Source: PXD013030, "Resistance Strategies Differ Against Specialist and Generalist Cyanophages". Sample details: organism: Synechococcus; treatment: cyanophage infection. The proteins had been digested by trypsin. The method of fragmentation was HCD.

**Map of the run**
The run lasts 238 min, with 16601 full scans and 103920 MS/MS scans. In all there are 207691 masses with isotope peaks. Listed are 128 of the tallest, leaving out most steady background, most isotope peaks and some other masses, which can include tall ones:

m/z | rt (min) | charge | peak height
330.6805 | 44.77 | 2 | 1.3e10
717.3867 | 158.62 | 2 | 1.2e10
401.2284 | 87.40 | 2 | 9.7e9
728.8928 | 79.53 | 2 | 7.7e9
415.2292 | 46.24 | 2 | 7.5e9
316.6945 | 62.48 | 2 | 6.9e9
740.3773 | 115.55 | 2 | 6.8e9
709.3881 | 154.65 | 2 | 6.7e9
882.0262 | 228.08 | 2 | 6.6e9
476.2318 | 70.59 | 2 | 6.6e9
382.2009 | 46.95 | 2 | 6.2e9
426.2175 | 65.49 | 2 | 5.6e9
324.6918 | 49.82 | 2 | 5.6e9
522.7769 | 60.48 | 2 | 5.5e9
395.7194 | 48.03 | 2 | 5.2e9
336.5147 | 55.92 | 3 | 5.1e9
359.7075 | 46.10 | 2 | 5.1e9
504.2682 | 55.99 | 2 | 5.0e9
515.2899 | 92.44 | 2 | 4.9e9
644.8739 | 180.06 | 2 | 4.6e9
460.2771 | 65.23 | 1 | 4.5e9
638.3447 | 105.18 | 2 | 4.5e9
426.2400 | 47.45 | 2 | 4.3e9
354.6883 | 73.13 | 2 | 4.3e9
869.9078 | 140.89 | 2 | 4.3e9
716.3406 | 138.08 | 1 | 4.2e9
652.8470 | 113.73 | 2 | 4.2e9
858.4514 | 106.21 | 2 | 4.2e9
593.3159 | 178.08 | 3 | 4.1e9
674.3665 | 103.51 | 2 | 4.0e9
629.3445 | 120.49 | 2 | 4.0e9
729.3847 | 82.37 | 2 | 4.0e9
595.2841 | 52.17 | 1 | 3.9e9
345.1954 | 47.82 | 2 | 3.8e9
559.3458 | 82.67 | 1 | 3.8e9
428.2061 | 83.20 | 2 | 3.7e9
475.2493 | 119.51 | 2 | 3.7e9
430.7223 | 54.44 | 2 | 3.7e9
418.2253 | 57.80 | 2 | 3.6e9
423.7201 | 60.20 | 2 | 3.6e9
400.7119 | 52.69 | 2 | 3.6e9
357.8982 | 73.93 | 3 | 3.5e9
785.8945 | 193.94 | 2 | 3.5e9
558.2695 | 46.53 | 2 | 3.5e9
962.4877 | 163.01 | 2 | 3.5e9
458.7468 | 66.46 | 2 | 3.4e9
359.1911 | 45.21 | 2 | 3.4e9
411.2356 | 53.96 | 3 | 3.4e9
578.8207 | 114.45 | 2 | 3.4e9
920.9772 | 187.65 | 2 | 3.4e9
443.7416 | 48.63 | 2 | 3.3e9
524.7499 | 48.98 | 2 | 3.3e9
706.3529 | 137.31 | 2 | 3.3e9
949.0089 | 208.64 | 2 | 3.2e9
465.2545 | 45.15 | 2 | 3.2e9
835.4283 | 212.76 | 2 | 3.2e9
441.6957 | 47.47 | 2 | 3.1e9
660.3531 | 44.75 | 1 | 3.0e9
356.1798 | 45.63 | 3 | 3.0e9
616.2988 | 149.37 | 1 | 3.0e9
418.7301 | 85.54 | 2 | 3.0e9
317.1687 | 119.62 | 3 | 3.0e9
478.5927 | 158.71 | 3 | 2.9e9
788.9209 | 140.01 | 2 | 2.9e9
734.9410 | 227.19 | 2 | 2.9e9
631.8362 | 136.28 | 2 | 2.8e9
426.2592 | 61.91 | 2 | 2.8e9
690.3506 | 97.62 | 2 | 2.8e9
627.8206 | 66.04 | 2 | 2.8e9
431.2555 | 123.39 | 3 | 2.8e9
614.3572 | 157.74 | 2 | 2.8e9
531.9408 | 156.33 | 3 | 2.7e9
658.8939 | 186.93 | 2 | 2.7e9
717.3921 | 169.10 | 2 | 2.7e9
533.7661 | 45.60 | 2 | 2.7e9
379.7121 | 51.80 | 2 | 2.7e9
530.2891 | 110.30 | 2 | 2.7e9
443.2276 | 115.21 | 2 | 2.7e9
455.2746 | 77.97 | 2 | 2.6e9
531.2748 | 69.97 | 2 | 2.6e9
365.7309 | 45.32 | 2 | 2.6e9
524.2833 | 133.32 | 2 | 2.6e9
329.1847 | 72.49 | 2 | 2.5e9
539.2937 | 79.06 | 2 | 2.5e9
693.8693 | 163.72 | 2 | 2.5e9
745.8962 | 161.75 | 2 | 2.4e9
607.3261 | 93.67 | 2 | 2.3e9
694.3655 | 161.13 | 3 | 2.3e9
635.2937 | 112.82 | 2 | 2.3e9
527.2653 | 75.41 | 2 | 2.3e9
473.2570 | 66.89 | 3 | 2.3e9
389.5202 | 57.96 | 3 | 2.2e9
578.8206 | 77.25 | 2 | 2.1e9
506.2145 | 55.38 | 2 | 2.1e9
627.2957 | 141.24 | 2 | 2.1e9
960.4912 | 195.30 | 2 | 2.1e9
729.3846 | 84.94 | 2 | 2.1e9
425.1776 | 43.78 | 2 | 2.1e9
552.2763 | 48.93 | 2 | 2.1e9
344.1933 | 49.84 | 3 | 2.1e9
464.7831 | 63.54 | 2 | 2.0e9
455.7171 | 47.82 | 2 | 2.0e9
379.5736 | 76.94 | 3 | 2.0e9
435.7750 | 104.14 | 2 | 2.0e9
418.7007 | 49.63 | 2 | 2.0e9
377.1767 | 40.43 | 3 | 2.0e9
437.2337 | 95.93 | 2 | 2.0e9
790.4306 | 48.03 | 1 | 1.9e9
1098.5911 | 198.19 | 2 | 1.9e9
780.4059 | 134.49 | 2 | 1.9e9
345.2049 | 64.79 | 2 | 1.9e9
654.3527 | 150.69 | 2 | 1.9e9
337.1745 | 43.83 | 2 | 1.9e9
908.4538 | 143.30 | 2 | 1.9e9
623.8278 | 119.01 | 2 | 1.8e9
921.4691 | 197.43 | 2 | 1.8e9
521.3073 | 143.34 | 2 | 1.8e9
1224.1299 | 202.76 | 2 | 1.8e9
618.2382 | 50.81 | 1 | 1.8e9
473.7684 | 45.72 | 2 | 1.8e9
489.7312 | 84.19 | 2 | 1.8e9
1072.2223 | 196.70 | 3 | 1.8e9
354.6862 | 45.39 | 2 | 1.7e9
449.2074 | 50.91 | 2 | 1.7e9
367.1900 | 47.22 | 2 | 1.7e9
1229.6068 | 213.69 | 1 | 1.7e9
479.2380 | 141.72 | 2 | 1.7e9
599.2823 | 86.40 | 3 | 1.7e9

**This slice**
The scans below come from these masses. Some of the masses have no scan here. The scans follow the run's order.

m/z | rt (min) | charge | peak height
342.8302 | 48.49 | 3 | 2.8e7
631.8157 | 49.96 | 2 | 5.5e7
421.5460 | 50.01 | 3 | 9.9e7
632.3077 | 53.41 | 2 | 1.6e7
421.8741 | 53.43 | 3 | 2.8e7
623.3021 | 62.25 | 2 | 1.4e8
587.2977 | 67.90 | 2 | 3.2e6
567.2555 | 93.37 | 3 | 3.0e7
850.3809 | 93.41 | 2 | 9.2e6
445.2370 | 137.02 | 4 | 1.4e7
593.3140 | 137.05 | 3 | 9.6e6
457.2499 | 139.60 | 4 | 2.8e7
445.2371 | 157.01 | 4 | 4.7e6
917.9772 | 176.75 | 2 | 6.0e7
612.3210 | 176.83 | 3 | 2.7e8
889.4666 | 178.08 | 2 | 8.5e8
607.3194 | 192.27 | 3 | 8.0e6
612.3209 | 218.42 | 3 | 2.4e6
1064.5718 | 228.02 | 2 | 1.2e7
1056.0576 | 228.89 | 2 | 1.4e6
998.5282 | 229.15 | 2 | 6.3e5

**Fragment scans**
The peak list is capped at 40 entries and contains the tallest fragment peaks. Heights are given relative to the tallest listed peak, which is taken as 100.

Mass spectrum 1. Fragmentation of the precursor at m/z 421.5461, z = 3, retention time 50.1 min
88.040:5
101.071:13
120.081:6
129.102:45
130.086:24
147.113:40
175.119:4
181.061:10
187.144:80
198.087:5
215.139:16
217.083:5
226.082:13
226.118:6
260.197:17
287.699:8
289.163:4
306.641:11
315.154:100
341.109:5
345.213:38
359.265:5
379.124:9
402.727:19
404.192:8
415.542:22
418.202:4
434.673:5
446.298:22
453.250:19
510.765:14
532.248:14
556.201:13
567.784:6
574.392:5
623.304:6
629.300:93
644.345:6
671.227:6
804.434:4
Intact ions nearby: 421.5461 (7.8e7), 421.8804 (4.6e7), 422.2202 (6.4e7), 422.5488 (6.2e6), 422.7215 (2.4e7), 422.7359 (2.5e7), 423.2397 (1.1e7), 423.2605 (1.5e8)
Annotated peaks: 147.113 y1 +K, 260.197 y2 +I, 359.265 y3 +V, 446.298 y4 +S, 574.392 y5 +K, 287.699 y5^2, 345.213 y6^2 +D, 402.727 y7^2 +D, 453.250 y8^2 +T, 510.765 y9^2 +D, 567.784 y10^2 +N, 129.102 y1-H2O, 130.086 y1-NH3, 215.139 y4-NH3^2, 226.082 b2-NH3, 341.109 b3-NH3, 556.201 b5-H2O, 671.227 b6-H2O, 101.071 a1, 415.542 precursor-H2O^3, 217.083 DT internal, 88.040 immonium D
Sequences that fit: {"QNDTDDKSVIK": "near certain, 99%"}

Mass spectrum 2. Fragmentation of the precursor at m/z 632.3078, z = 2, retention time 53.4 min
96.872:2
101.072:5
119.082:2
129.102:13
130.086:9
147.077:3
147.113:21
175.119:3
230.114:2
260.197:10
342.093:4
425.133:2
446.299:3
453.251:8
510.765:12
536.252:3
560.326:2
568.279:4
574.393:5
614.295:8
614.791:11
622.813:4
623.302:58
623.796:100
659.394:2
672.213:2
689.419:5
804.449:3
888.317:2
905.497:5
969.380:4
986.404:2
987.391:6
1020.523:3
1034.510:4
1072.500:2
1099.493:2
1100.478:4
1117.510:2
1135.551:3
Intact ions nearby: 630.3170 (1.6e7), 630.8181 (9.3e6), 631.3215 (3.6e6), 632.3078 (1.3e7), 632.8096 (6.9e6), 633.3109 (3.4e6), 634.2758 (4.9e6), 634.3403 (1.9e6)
Compared with scan 1, this peptide measures about 0.98 Da heavier. The peaks in common include scan 1's y1, y2, y4, y5, y8^2 and y9^2. Shifted by that mass, divided by the ion's charge: scan 1's y10^2 to 568.279.
Annotated peaks: 147.113 y1 +K, 260.197 y2 +I, 446.299 y4 +SV, 574.393 y5 +K, 689.419 y6 +D, 804.449 y7 +D, 905.497 y8 +T, 453.251 y8^2, 1020.523 y9 +D, 510.765 y9^2, 1135.551 y10 +N(deam), 568.279 y10^2, 1117.510 b10, 129.102 y1-H2O, 130.086 y1-NH3, 342.093 b3-NH3, 672.213 b6-H2O, 888.317 b8-NH3, 986.404 b9-H2O, 987.391 b9-NH3, 1099.493 b10-H2O, 1100.478 b10-NH3, 101.072 a1, 623.302 precursor-H2O^2, 623.796 precursor-NH3^2
Sequences that fit: {"QN(deam)DTDDKSVIK": "near certain, 99%"}

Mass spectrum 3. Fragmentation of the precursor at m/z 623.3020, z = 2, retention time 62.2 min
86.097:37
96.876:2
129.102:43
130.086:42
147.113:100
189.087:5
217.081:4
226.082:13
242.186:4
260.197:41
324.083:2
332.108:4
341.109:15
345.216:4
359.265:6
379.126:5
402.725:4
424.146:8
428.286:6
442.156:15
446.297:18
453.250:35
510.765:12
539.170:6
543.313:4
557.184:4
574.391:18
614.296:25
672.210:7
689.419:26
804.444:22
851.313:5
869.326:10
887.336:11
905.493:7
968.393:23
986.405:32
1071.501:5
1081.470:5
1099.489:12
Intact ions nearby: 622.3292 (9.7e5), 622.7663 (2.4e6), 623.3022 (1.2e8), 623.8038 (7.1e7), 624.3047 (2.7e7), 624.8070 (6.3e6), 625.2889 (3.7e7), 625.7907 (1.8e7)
Relative to scan 1, this peptide measures about 17.03 Da lighter. Recurring here: scan 1's y2, y3, y4, y5, y6^2, y7^2, y8^2 and y9^2.
Annotated peaks: 147.113 y1 +K, 260.197 y2 +I, 359.265 y3 +V, 446.297 y4 +S, 574.391 y5 +K, 689.419 y6 +D, 345.216 y6^2, 804.444 y7 +D, 402.725 y7^2, 905.493 y8 +T, 453.250 y8^2, 510.765 y9^2 +D, 226.082 b2 +(pyro)-QN, 341.109 b3 +D, 442.156 b4 +T, 557.184 b5 +D, 672.210 b6 +D, 887.336 b8 +KS, 986.405 b9 +V, 1099.489 b10 +I, 129.102 y1-H2O, 130.086 y1-NH3, 242.186 y2-H2O, 428.286 y4-H2O, 324.083 b3-NH3, 424.146 b4-H2O, 539.170 b5-H2O, 869.326 b8-H2O, 968.393 b9-H2O, 1081.470 b10-H2O, 1071.501 a10, 614.296 precursor-H2O^2, 189.087 DT-CO internal, 217.081 DT internal, 332.108 DTD internal, 86.097 immonium L/I
Sequences that fit: {"(pyro)-QNDTDDKSVIK": "near certain, 99%"}

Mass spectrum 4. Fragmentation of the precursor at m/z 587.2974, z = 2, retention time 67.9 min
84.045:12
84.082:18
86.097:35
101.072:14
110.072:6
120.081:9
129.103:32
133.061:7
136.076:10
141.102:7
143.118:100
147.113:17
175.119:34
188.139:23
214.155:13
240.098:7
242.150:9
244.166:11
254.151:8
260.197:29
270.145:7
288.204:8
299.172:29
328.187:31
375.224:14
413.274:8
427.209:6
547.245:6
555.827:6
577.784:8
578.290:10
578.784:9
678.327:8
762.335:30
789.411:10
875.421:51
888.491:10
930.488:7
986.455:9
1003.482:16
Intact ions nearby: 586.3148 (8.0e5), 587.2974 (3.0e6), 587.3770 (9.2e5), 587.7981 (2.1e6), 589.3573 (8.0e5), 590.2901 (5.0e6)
Annotated peaks: 175.119 y1 +R, 547.245 y4 +EQD, 762.335 y6 +SQ, 875.421 y7 +L, 1003.482 y8 +Q, 299.172 b2 +(cam)-IQ, 986.455 y8-NH3, 143.118 a1, 578.290 precursor-H2O^2, 578.784 precursor-NH3^2, 214.155 QL-CO internal, 242.150 QL internal, 84.045 immonium E-H2O, 86.097 immonium L/I, 101.072 immonium Q
Sequences that fit: {"(cam)-IQLSQEQDR": "very likely, 85%"}

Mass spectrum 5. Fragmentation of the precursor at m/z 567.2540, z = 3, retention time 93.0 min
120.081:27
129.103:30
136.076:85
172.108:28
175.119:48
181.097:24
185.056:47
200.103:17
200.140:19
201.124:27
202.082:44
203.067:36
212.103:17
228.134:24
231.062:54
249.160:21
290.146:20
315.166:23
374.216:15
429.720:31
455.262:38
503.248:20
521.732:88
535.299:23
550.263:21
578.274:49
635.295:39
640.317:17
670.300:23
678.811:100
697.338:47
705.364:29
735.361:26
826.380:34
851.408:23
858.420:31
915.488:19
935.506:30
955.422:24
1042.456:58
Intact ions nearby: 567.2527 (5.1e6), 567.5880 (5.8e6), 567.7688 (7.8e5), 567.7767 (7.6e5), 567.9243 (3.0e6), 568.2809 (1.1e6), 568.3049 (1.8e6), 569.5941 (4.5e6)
Annotated peaks: 175.119 y1 +R, 374.216 y3 +QA, 640.317 y5 +HE, 697.338 y6 +G, 826.380 y7 +E, 955.422 y8 +E, 1042.456 y9 +S, 521.732 y9^2, 578.274 y10^2 +L, 635.295 y11^2 +N, 678.811 y12^2 +S, 231.062 b2 +DD, 670.300 y12-NH3^2, 203.067 a2, 172.108 QA-CO internal, 200.103 QA internal, 200.140 NL-CO internal, 201.124 LS internal, 202.082 SN internal, 228.134 NL internal, 315.166 LSN internal
Sequences that fit: {"DDLSNLSEEGHEQAR": "near certain, 99%"}

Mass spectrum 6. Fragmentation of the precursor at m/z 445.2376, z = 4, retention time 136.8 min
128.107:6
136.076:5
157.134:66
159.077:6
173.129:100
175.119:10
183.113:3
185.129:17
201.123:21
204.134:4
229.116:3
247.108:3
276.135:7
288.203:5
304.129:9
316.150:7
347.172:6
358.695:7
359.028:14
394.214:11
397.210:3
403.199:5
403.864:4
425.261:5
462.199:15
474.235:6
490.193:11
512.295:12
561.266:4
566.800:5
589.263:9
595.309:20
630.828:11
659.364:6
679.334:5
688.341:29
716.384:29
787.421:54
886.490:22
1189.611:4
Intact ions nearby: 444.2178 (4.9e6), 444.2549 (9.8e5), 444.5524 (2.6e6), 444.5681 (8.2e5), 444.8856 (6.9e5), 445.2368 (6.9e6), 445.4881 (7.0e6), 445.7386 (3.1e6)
Annotated peaks: 175.119 y1 +R, 288.203 y2 +L, 425.261 y3 +H, 512.295 y4 +S, 659.364 y5 +F, 716.384 y6 +G, 358.695 y6^2, 787.421 y7 +A, 394.214 y7^2, 886.490 y8 +V, 185.129 b2 +AL, 566.800 y10-H2O^2, 1189.611 y11-H2O, 595.309 y11-H2O^2, 630.828 y12-H2O^2, 688.341 y13-H2O^2, 157.134 a2, 159.077 GT internal, 173.129 LS-CO internal, 183.113 LS-H2O internal, 201.123 LS internal, 229.116 ID internal, 276.135 AGF internal, 316.150 SID internal, 136.076 immonium Y
Sequences that fit: {"ALSIDAGTYVAGFSHLR": "near certain, 99%"}

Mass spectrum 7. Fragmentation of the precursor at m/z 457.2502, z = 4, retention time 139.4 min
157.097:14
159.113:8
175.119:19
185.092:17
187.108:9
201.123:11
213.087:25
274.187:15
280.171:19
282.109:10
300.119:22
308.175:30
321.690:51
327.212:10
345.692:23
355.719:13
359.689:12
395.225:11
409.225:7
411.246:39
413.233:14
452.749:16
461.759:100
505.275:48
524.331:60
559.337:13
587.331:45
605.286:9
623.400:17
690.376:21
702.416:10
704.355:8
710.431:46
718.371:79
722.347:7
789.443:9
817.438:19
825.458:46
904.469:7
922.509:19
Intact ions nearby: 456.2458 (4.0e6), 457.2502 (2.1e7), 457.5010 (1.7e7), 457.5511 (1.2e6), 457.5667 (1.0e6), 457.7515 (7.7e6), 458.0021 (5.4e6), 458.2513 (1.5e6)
Annotated peaks: 175.119 y1 +R, 274.187 y2 +V, 411.246 y3 +H, 524.331 y4 +L, 623.400 y5 +V, 710.431 y6 +S, 355.719 y6^2, 825.458 y7 +D, 413.233 y7^2, 922.509 y8 +P, 461.759 y8^2, 308.175 y8^3, 505.275 y9^2 +S, 327.212 b3 +LGR, 587.331 b5 +PY, 718.371 b6 +M, 359.689 b6^2, 817.438 b7 +V, 409.225 b7^2, 904.469 b8 +S, 559.337 a5, 690.376 a6, 789.443 a7, 452.749 precursor-H2O^4, 157.097 SP-CO internal, 159.113 VS-CO internal, 185.092 SP internal, 187.108 VS internal, 213.087 PD internal, 282.109 SPD-H2O internal, 300.119 SPD internal
Sequences that fit: {"LGRPYMVSPDSVLHVR": "near certain, 99%"}

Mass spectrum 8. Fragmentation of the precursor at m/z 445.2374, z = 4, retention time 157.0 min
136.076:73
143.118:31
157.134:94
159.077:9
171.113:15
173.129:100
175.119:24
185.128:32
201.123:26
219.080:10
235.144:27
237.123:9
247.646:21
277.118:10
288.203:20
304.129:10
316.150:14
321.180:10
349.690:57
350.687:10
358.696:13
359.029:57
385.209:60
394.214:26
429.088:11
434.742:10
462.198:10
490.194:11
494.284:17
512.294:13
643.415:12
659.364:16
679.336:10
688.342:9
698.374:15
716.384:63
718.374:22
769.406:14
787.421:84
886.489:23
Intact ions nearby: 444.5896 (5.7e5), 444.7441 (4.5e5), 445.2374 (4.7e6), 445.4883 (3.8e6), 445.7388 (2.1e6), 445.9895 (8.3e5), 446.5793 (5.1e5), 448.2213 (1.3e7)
Same precursor as scan 6, but 20 min later. The peaks in common include scan 6's y2, y4, y5, y6, y6^2, y7, y7^2 and y8.
Annotated peaks: 175.119 y1 +R, 288.203 y2 +L, 512.294 y4 +SH, 659.364 y5 +F, 716.384 y6 +G, 358.696 y6^2, 787.421 y7 +A, 394.214 y7^2, 886.489 y8 +V, 185.128 b2 +AL, 494.284 y4-H2O, 247.646 y4-H2O^2, 321.180 y5-H2O^2, 698.374 y6-H2O, 349.690 y6-H2O^2, 769.406 y7-H2O, 385.209 y7-H2O^2, 434.742 y8-H2O^2, 688.342 y13-H2O^2, 157.134 a2, 143.118 VA-CO internal, 159.077 GT internal, 171.113 VA internal, 173.129 LS-CO internal, 201.123 LS internal, 316.150 SID internal, 136.076 immonium Y
Sequences that fit: {"ALSIDAGTYVAGFSHLR": "near certain, 99%"}

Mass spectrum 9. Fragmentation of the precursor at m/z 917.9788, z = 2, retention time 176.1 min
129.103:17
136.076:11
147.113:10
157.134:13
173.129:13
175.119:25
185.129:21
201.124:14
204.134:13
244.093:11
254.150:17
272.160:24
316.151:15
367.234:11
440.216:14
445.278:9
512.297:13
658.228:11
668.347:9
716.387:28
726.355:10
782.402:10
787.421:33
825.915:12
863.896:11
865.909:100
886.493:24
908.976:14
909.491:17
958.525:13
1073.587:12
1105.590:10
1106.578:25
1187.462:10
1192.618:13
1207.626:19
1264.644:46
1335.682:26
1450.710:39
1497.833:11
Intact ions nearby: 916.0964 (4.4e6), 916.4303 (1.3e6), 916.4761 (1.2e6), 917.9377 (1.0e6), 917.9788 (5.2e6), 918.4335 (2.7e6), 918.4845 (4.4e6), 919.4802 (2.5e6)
Annotated peaks: none
Sequences that fit: unidentified

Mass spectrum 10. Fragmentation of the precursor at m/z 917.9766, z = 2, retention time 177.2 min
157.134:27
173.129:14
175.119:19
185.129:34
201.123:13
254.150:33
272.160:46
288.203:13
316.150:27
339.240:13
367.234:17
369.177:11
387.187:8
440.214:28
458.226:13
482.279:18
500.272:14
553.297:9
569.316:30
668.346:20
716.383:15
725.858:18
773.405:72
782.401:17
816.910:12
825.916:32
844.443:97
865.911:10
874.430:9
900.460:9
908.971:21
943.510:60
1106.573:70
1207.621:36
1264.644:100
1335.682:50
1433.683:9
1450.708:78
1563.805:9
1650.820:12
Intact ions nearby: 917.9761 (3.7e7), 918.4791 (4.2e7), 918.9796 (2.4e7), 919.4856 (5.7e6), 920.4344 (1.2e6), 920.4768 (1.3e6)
Against scan 6, this peptide measures about 57.02 Da heavier. The peaks in common include that scan's b2, y1 and y2. Moved by the same mass: scan 6's y3 to 482.279, y4 to 569.316, y5 to 716.383, y6 to 773.405, y7 to 844.443.
Annotated peaks: 175.119 y1 +R, 288.203 y2 +L, 482.279 y3 +H(cam), 569.316 y4 +S, 716.383 y5 +F, 773.405 y6 +G, 844.443 y7 +A, 943.510 y8 +V, 1106.573 y9 +Y, 1207.621 y10 +T, 1264.644 y11 +G, 1335.682 y12 +A, 668.346 y12^2, 1450.708 y13 +D, 725.858 y13^2, 1563.805 y14 +I, 782.401 y14^2, 1650.820 y15 +S, 825.916 y15^2, 185.129 b2 +AL, 272.160 b3 +S, 500.272 b5 +ID, 1433.683 y13-NH3, 816.910 y15-H2O^2, 254.150 b3-H2O, 367.234 b4-H2O, 553.297 b6-H2O, 874.430 b9-H2O, 157.134 a2, 908.971 precursor-H2O^2, 173.129 LS-CO internal, 201.123 LS internal, 316.150 SID internal, 387.187 SIDA internal
Sequences that fit: {"ALSIDAGTYVAGFSH(cam)LR": "very likely, 90%"}

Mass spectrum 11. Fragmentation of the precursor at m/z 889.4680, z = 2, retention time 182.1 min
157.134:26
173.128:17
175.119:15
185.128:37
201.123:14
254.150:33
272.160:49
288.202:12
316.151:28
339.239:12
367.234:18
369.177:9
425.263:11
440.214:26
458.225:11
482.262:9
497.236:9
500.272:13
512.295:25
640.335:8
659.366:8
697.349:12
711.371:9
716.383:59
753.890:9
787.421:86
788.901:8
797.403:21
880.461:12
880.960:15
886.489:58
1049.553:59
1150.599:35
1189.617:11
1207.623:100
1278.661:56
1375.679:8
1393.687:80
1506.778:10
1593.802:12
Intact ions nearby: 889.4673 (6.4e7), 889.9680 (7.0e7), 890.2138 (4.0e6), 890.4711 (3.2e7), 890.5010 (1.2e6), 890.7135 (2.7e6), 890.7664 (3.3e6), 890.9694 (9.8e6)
Same neutral mass as scan 6, in a different charge state, but 45 min later. Shared peaks include scan 6's y1, y2, y3, y4, y5, y6, y7 and y8.
Annotated peaks: 175.119 y1 +R, 288.202 y2 +L, 425.263 y3 +H, 512.295 y4 +S, 659.366 y5 +F, 716.383 y6 +G, 787.421 y7 +A, 886.489 y8 +V, 1049.553 y9 +Y, 1150.599 y10 +T, 1207.623 y11 +G, 1278.661 y12 +A, 1393.687 y13 +D, 697.349 y13^2, 1506.778 y14 +I, 753.890 y14^2, 1593.802 y15 +S, 797.403 y15^2, 185.128 b2 +AL, 272.160 b3 +S, 500.272 b5 +ID, 1189.617 y11-H2O, 1375.679 y13-H2O, 254.150 b3-H2O, 367.234 b4-H2O, 482.262 b5-H2O, 711.371 b8-H2O, 157.134 a2, 880.461 precursor-H2O^2, 880.960 precursor-NH3^2, 173.128 LS-CO internal, 201.123 LS internal, 316.151 SID internal
Sequences that fit: {"ALSIDAGTYVAGFSHLR": "near certain, 99%"}

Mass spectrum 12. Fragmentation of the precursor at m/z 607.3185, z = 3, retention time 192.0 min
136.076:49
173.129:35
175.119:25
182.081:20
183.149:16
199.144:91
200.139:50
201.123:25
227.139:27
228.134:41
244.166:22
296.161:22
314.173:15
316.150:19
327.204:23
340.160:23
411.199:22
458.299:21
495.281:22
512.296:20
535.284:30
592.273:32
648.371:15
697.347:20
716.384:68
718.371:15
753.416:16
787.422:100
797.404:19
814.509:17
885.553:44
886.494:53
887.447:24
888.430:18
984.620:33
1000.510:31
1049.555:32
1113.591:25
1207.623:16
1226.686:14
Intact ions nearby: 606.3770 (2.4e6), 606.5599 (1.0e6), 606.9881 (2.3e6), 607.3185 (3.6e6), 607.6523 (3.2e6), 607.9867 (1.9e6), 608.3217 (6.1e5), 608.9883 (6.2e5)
Compared with scan 11, the neutral mass is about 42.01 Da heavier. The peaks in common include scan 11's y4, y6, y7, y8, y9, y11, y13^2 and y15^2. Moved by the same mass: that scan's b2 to 227.139, b3 to 314.173.
Annotated peaks: 175.119 y1 +R, 512.296 y4 +SHL, 716.384 y6 +GF, 787.422 y7 +A, 886.494 y8 +V, 1049.555 y9 +Y, 1207.623 y11 +GT, 697.347 y13^2 +DA, 797.404 y15^2 +SI, 227.139 b2 +(ac)-AL, 314.173 b3 +S, 296.161 b3-H2O, 199.144 a2, 173.129 LS-CO internal, 201.123 LS internal, 228.134 VAG internal, 316.150 SID internal, 136.076 immonium Y
Sequences that fit: {"(ac)-ALSIDAGTYVAGFSHLR": "likely, 80%"}

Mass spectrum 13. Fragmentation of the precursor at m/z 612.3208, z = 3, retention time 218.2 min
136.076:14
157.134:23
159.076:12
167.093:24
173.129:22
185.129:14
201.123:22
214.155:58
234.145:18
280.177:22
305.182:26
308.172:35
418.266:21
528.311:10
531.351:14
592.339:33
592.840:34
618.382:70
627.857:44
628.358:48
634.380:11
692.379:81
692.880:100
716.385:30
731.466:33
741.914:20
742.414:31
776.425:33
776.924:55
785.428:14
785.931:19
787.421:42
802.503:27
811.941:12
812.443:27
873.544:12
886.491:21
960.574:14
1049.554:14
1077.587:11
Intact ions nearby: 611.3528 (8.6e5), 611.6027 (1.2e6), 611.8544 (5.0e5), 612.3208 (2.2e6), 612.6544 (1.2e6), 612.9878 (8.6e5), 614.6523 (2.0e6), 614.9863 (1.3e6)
Annotated peaks: 716.385 y6, 787.421 y7 +A, 886.491 y8 +V, 1049.554 y9 +Y, 185.129 b2 +AL, 157.134 a2, 136.076 immonium Y
Sequences that fit: {"ALSID(cam)AGTYVAGFSHLR": "long shot, 30%", "(cam)-ALSIDAGTYVAGFSHLR": "long shot, 10%"}
The fragments leave the site open.

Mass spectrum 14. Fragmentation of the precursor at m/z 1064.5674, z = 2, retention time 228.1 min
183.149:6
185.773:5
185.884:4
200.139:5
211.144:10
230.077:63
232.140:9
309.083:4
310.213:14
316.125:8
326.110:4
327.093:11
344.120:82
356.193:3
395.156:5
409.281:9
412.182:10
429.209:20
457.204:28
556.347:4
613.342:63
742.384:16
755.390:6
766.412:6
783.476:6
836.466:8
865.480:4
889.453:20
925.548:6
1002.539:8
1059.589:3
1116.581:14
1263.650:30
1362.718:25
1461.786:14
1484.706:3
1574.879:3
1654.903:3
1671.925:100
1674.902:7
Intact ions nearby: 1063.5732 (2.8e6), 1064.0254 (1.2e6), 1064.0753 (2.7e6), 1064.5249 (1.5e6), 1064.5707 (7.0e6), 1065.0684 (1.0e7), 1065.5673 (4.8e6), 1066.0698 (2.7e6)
Annotated peaks: 232.140 y2 +GR, 613.342 y6, 742.384 y7 +E, 889.453 y8 +F, 1002.539 y9 +L, 1116.581 y10 +N, 1263.650 y11 +F, 1362.718 y12 +V, 1461.786 y13 +V, 1574.879 y14 +I, 1671.925 y15 +P, 836.466 y15^2, 230.077 b2 +DN, 344.120 b3 +N, 457.204 b4 +I, 766.412 b7 +PIV, 865.480 b8 +V, 1654.903 y15-NH3, 326.110 b3-H2O, 327.093 b3-NH3, 316.125 a3, 429.209 a4, 183.149 IP-CO internal, 211.144 IP internal, 310.213 PIV internal, 409.281 PIVV internal, 556.347 PIVVF internal
Sequences that fit: {"DNNIPIVVFNLFEPGNIGR": "near certain, 99%"}

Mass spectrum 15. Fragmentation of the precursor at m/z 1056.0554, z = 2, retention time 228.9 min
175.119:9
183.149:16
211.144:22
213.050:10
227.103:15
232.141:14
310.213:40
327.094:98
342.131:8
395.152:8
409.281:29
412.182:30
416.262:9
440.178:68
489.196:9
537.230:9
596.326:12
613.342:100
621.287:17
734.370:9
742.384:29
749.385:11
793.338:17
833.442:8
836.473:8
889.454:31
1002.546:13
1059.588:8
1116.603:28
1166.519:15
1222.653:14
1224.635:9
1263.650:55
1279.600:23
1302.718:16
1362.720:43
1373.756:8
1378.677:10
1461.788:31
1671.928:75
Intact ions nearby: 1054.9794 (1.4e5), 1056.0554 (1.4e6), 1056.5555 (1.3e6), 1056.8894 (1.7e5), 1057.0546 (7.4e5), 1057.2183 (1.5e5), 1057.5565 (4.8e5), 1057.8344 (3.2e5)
Compared with scan 14, this peptide measures about 17.02 Da lighter. The peaks in common include scan 14's y7, y8, y9, y11, y12, y13, y15 and y15^2. Moved by the same mass: scan 14's b2 to 213.050, b3 to 327.094, b4 to 440.178, b7 to 749.385.
Annotated peaks: 175.119 y1 +R, 232.141 y2 +G, 613.342 y6, 742.384 y7 +E, 889.454 y8 +F, 1002.546 y9 +L, 1263.650 y11 +FN, 1362.720 y12 +V, 1461.788 y13 +V, 1671.928 y15 +PI, 836.473 y15^2, 213.050 b2 +DN(-nh3), 327.094 b3 +N, 440.178 b4 +I, 537.230 b5 +P, 749.385 b7 +IV, 1222.653 b11, 412.182 a4, 183.149 IP-CO internal, 211.144 IP internal, 227.103 EP internal, 310.213 PIV internal, 409.281 PIVV internal
Sequences that fit: {"DN(-nh3)NIPIVVFNLFEPGNIGR": "toss-up, 55%", "DNN(-nh3)IPIVVFNLFEPGNIGR": "long shot, 20%"}
The fragments leave the site open.

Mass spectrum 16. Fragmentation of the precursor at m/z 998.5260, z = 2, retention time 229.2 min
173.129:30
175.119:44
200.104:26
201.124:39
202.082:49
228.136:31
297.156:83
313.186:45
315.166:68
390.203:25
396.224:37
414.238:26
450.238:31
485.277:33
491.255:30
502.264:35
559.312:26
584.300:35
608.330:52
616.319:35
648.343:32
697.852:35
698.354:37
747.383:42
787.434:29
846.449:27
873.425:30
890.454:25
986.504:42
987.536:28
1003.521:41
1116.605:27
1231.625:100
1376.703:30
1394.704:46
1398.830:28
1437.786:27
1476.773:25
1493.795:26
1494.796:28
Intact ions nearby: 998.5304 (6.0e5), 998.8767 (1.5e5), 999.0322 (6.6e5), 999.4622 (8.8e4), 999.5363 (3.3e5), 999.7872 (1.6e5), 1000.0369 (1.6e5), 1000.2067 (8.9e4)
Annotated peaks: 390.203 y4, 200.104 b2 +QA, 313.186 b3 +L, 414.238 b4 +T, 485.277 b5 +A, 648.343 b6 +Y, 890.454 b8 +NQ, 1003.521 b9 +L, 1116.605 b10 +L, 1231.625 b11 +D, 1394.704 b12 +Y, 1493.795 b13 +V, 396.224 b4-H2O, 873.425 b8-NH3, 986.504 b9-NH3, 1376.703 b12-H2O, 1476.773 b13-NH3, 297.156 INS-H2O internal, 315.166 INS internal, 491.255 LDYV internal, 1494.796 b13 iso1
Sequences that fit: {"QALTAYNQLLDYVINSLG": "near certain, 99%"}

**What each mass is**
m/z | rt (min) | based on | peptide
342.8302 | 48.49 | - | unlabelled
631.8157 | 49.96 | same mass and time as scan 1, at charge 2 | QNDTDDKSVIK
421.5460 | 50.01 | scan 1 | QNDTDDKSVIK
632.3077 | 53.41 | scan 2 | QN(deam)DTDDKSVIK
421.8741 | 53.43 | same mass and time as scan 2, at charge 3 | QN(deam)DTDDKSVIK
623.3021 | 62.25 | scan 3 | (pyro)-QNDTDDKSVIK
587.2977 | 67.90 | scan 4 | (cam)-IQLSQEQDR
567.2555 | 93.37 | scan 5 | DDLSNLSEEGHEQAR
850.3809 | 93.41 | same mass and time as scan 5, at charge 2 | DDLSNLSEEGHEQAR
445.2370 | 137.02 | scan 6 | ALSIDAGTYVAGFSHLR
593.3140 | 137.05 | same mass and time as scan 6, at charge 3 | ALSIDAGTYVAGFSHLR
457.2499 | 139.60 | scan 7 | LGRPYMVSPDSVLHVR
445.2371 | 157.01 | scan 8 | ALSIDAGTYVAGFSHLR
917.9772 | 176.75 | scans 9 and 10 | ALSIDAGTYVAGFSH(cam)LR
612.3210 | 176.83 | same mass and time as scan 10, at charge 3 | ALSIDAGTYVAGFSH(cam)LR
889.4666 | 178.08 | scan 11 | ALSIDAGTYVAGFSHLR
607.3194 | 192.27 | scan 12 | (ac)-ALSIDAGTYVAGFSHLR (uncertain)
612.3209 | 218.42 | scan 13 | ALSID(cam)AGTYVAGFSHLR (only a guess)
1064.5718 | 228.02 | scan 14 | DNNIPIVVFNLFEPGNIGR
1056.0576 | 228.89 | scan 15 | DN(-nh3)NIPIVVFNLFEPGNIGR (uncertain)
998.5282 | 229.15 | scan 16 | QALTAYNQLLDYVINSLG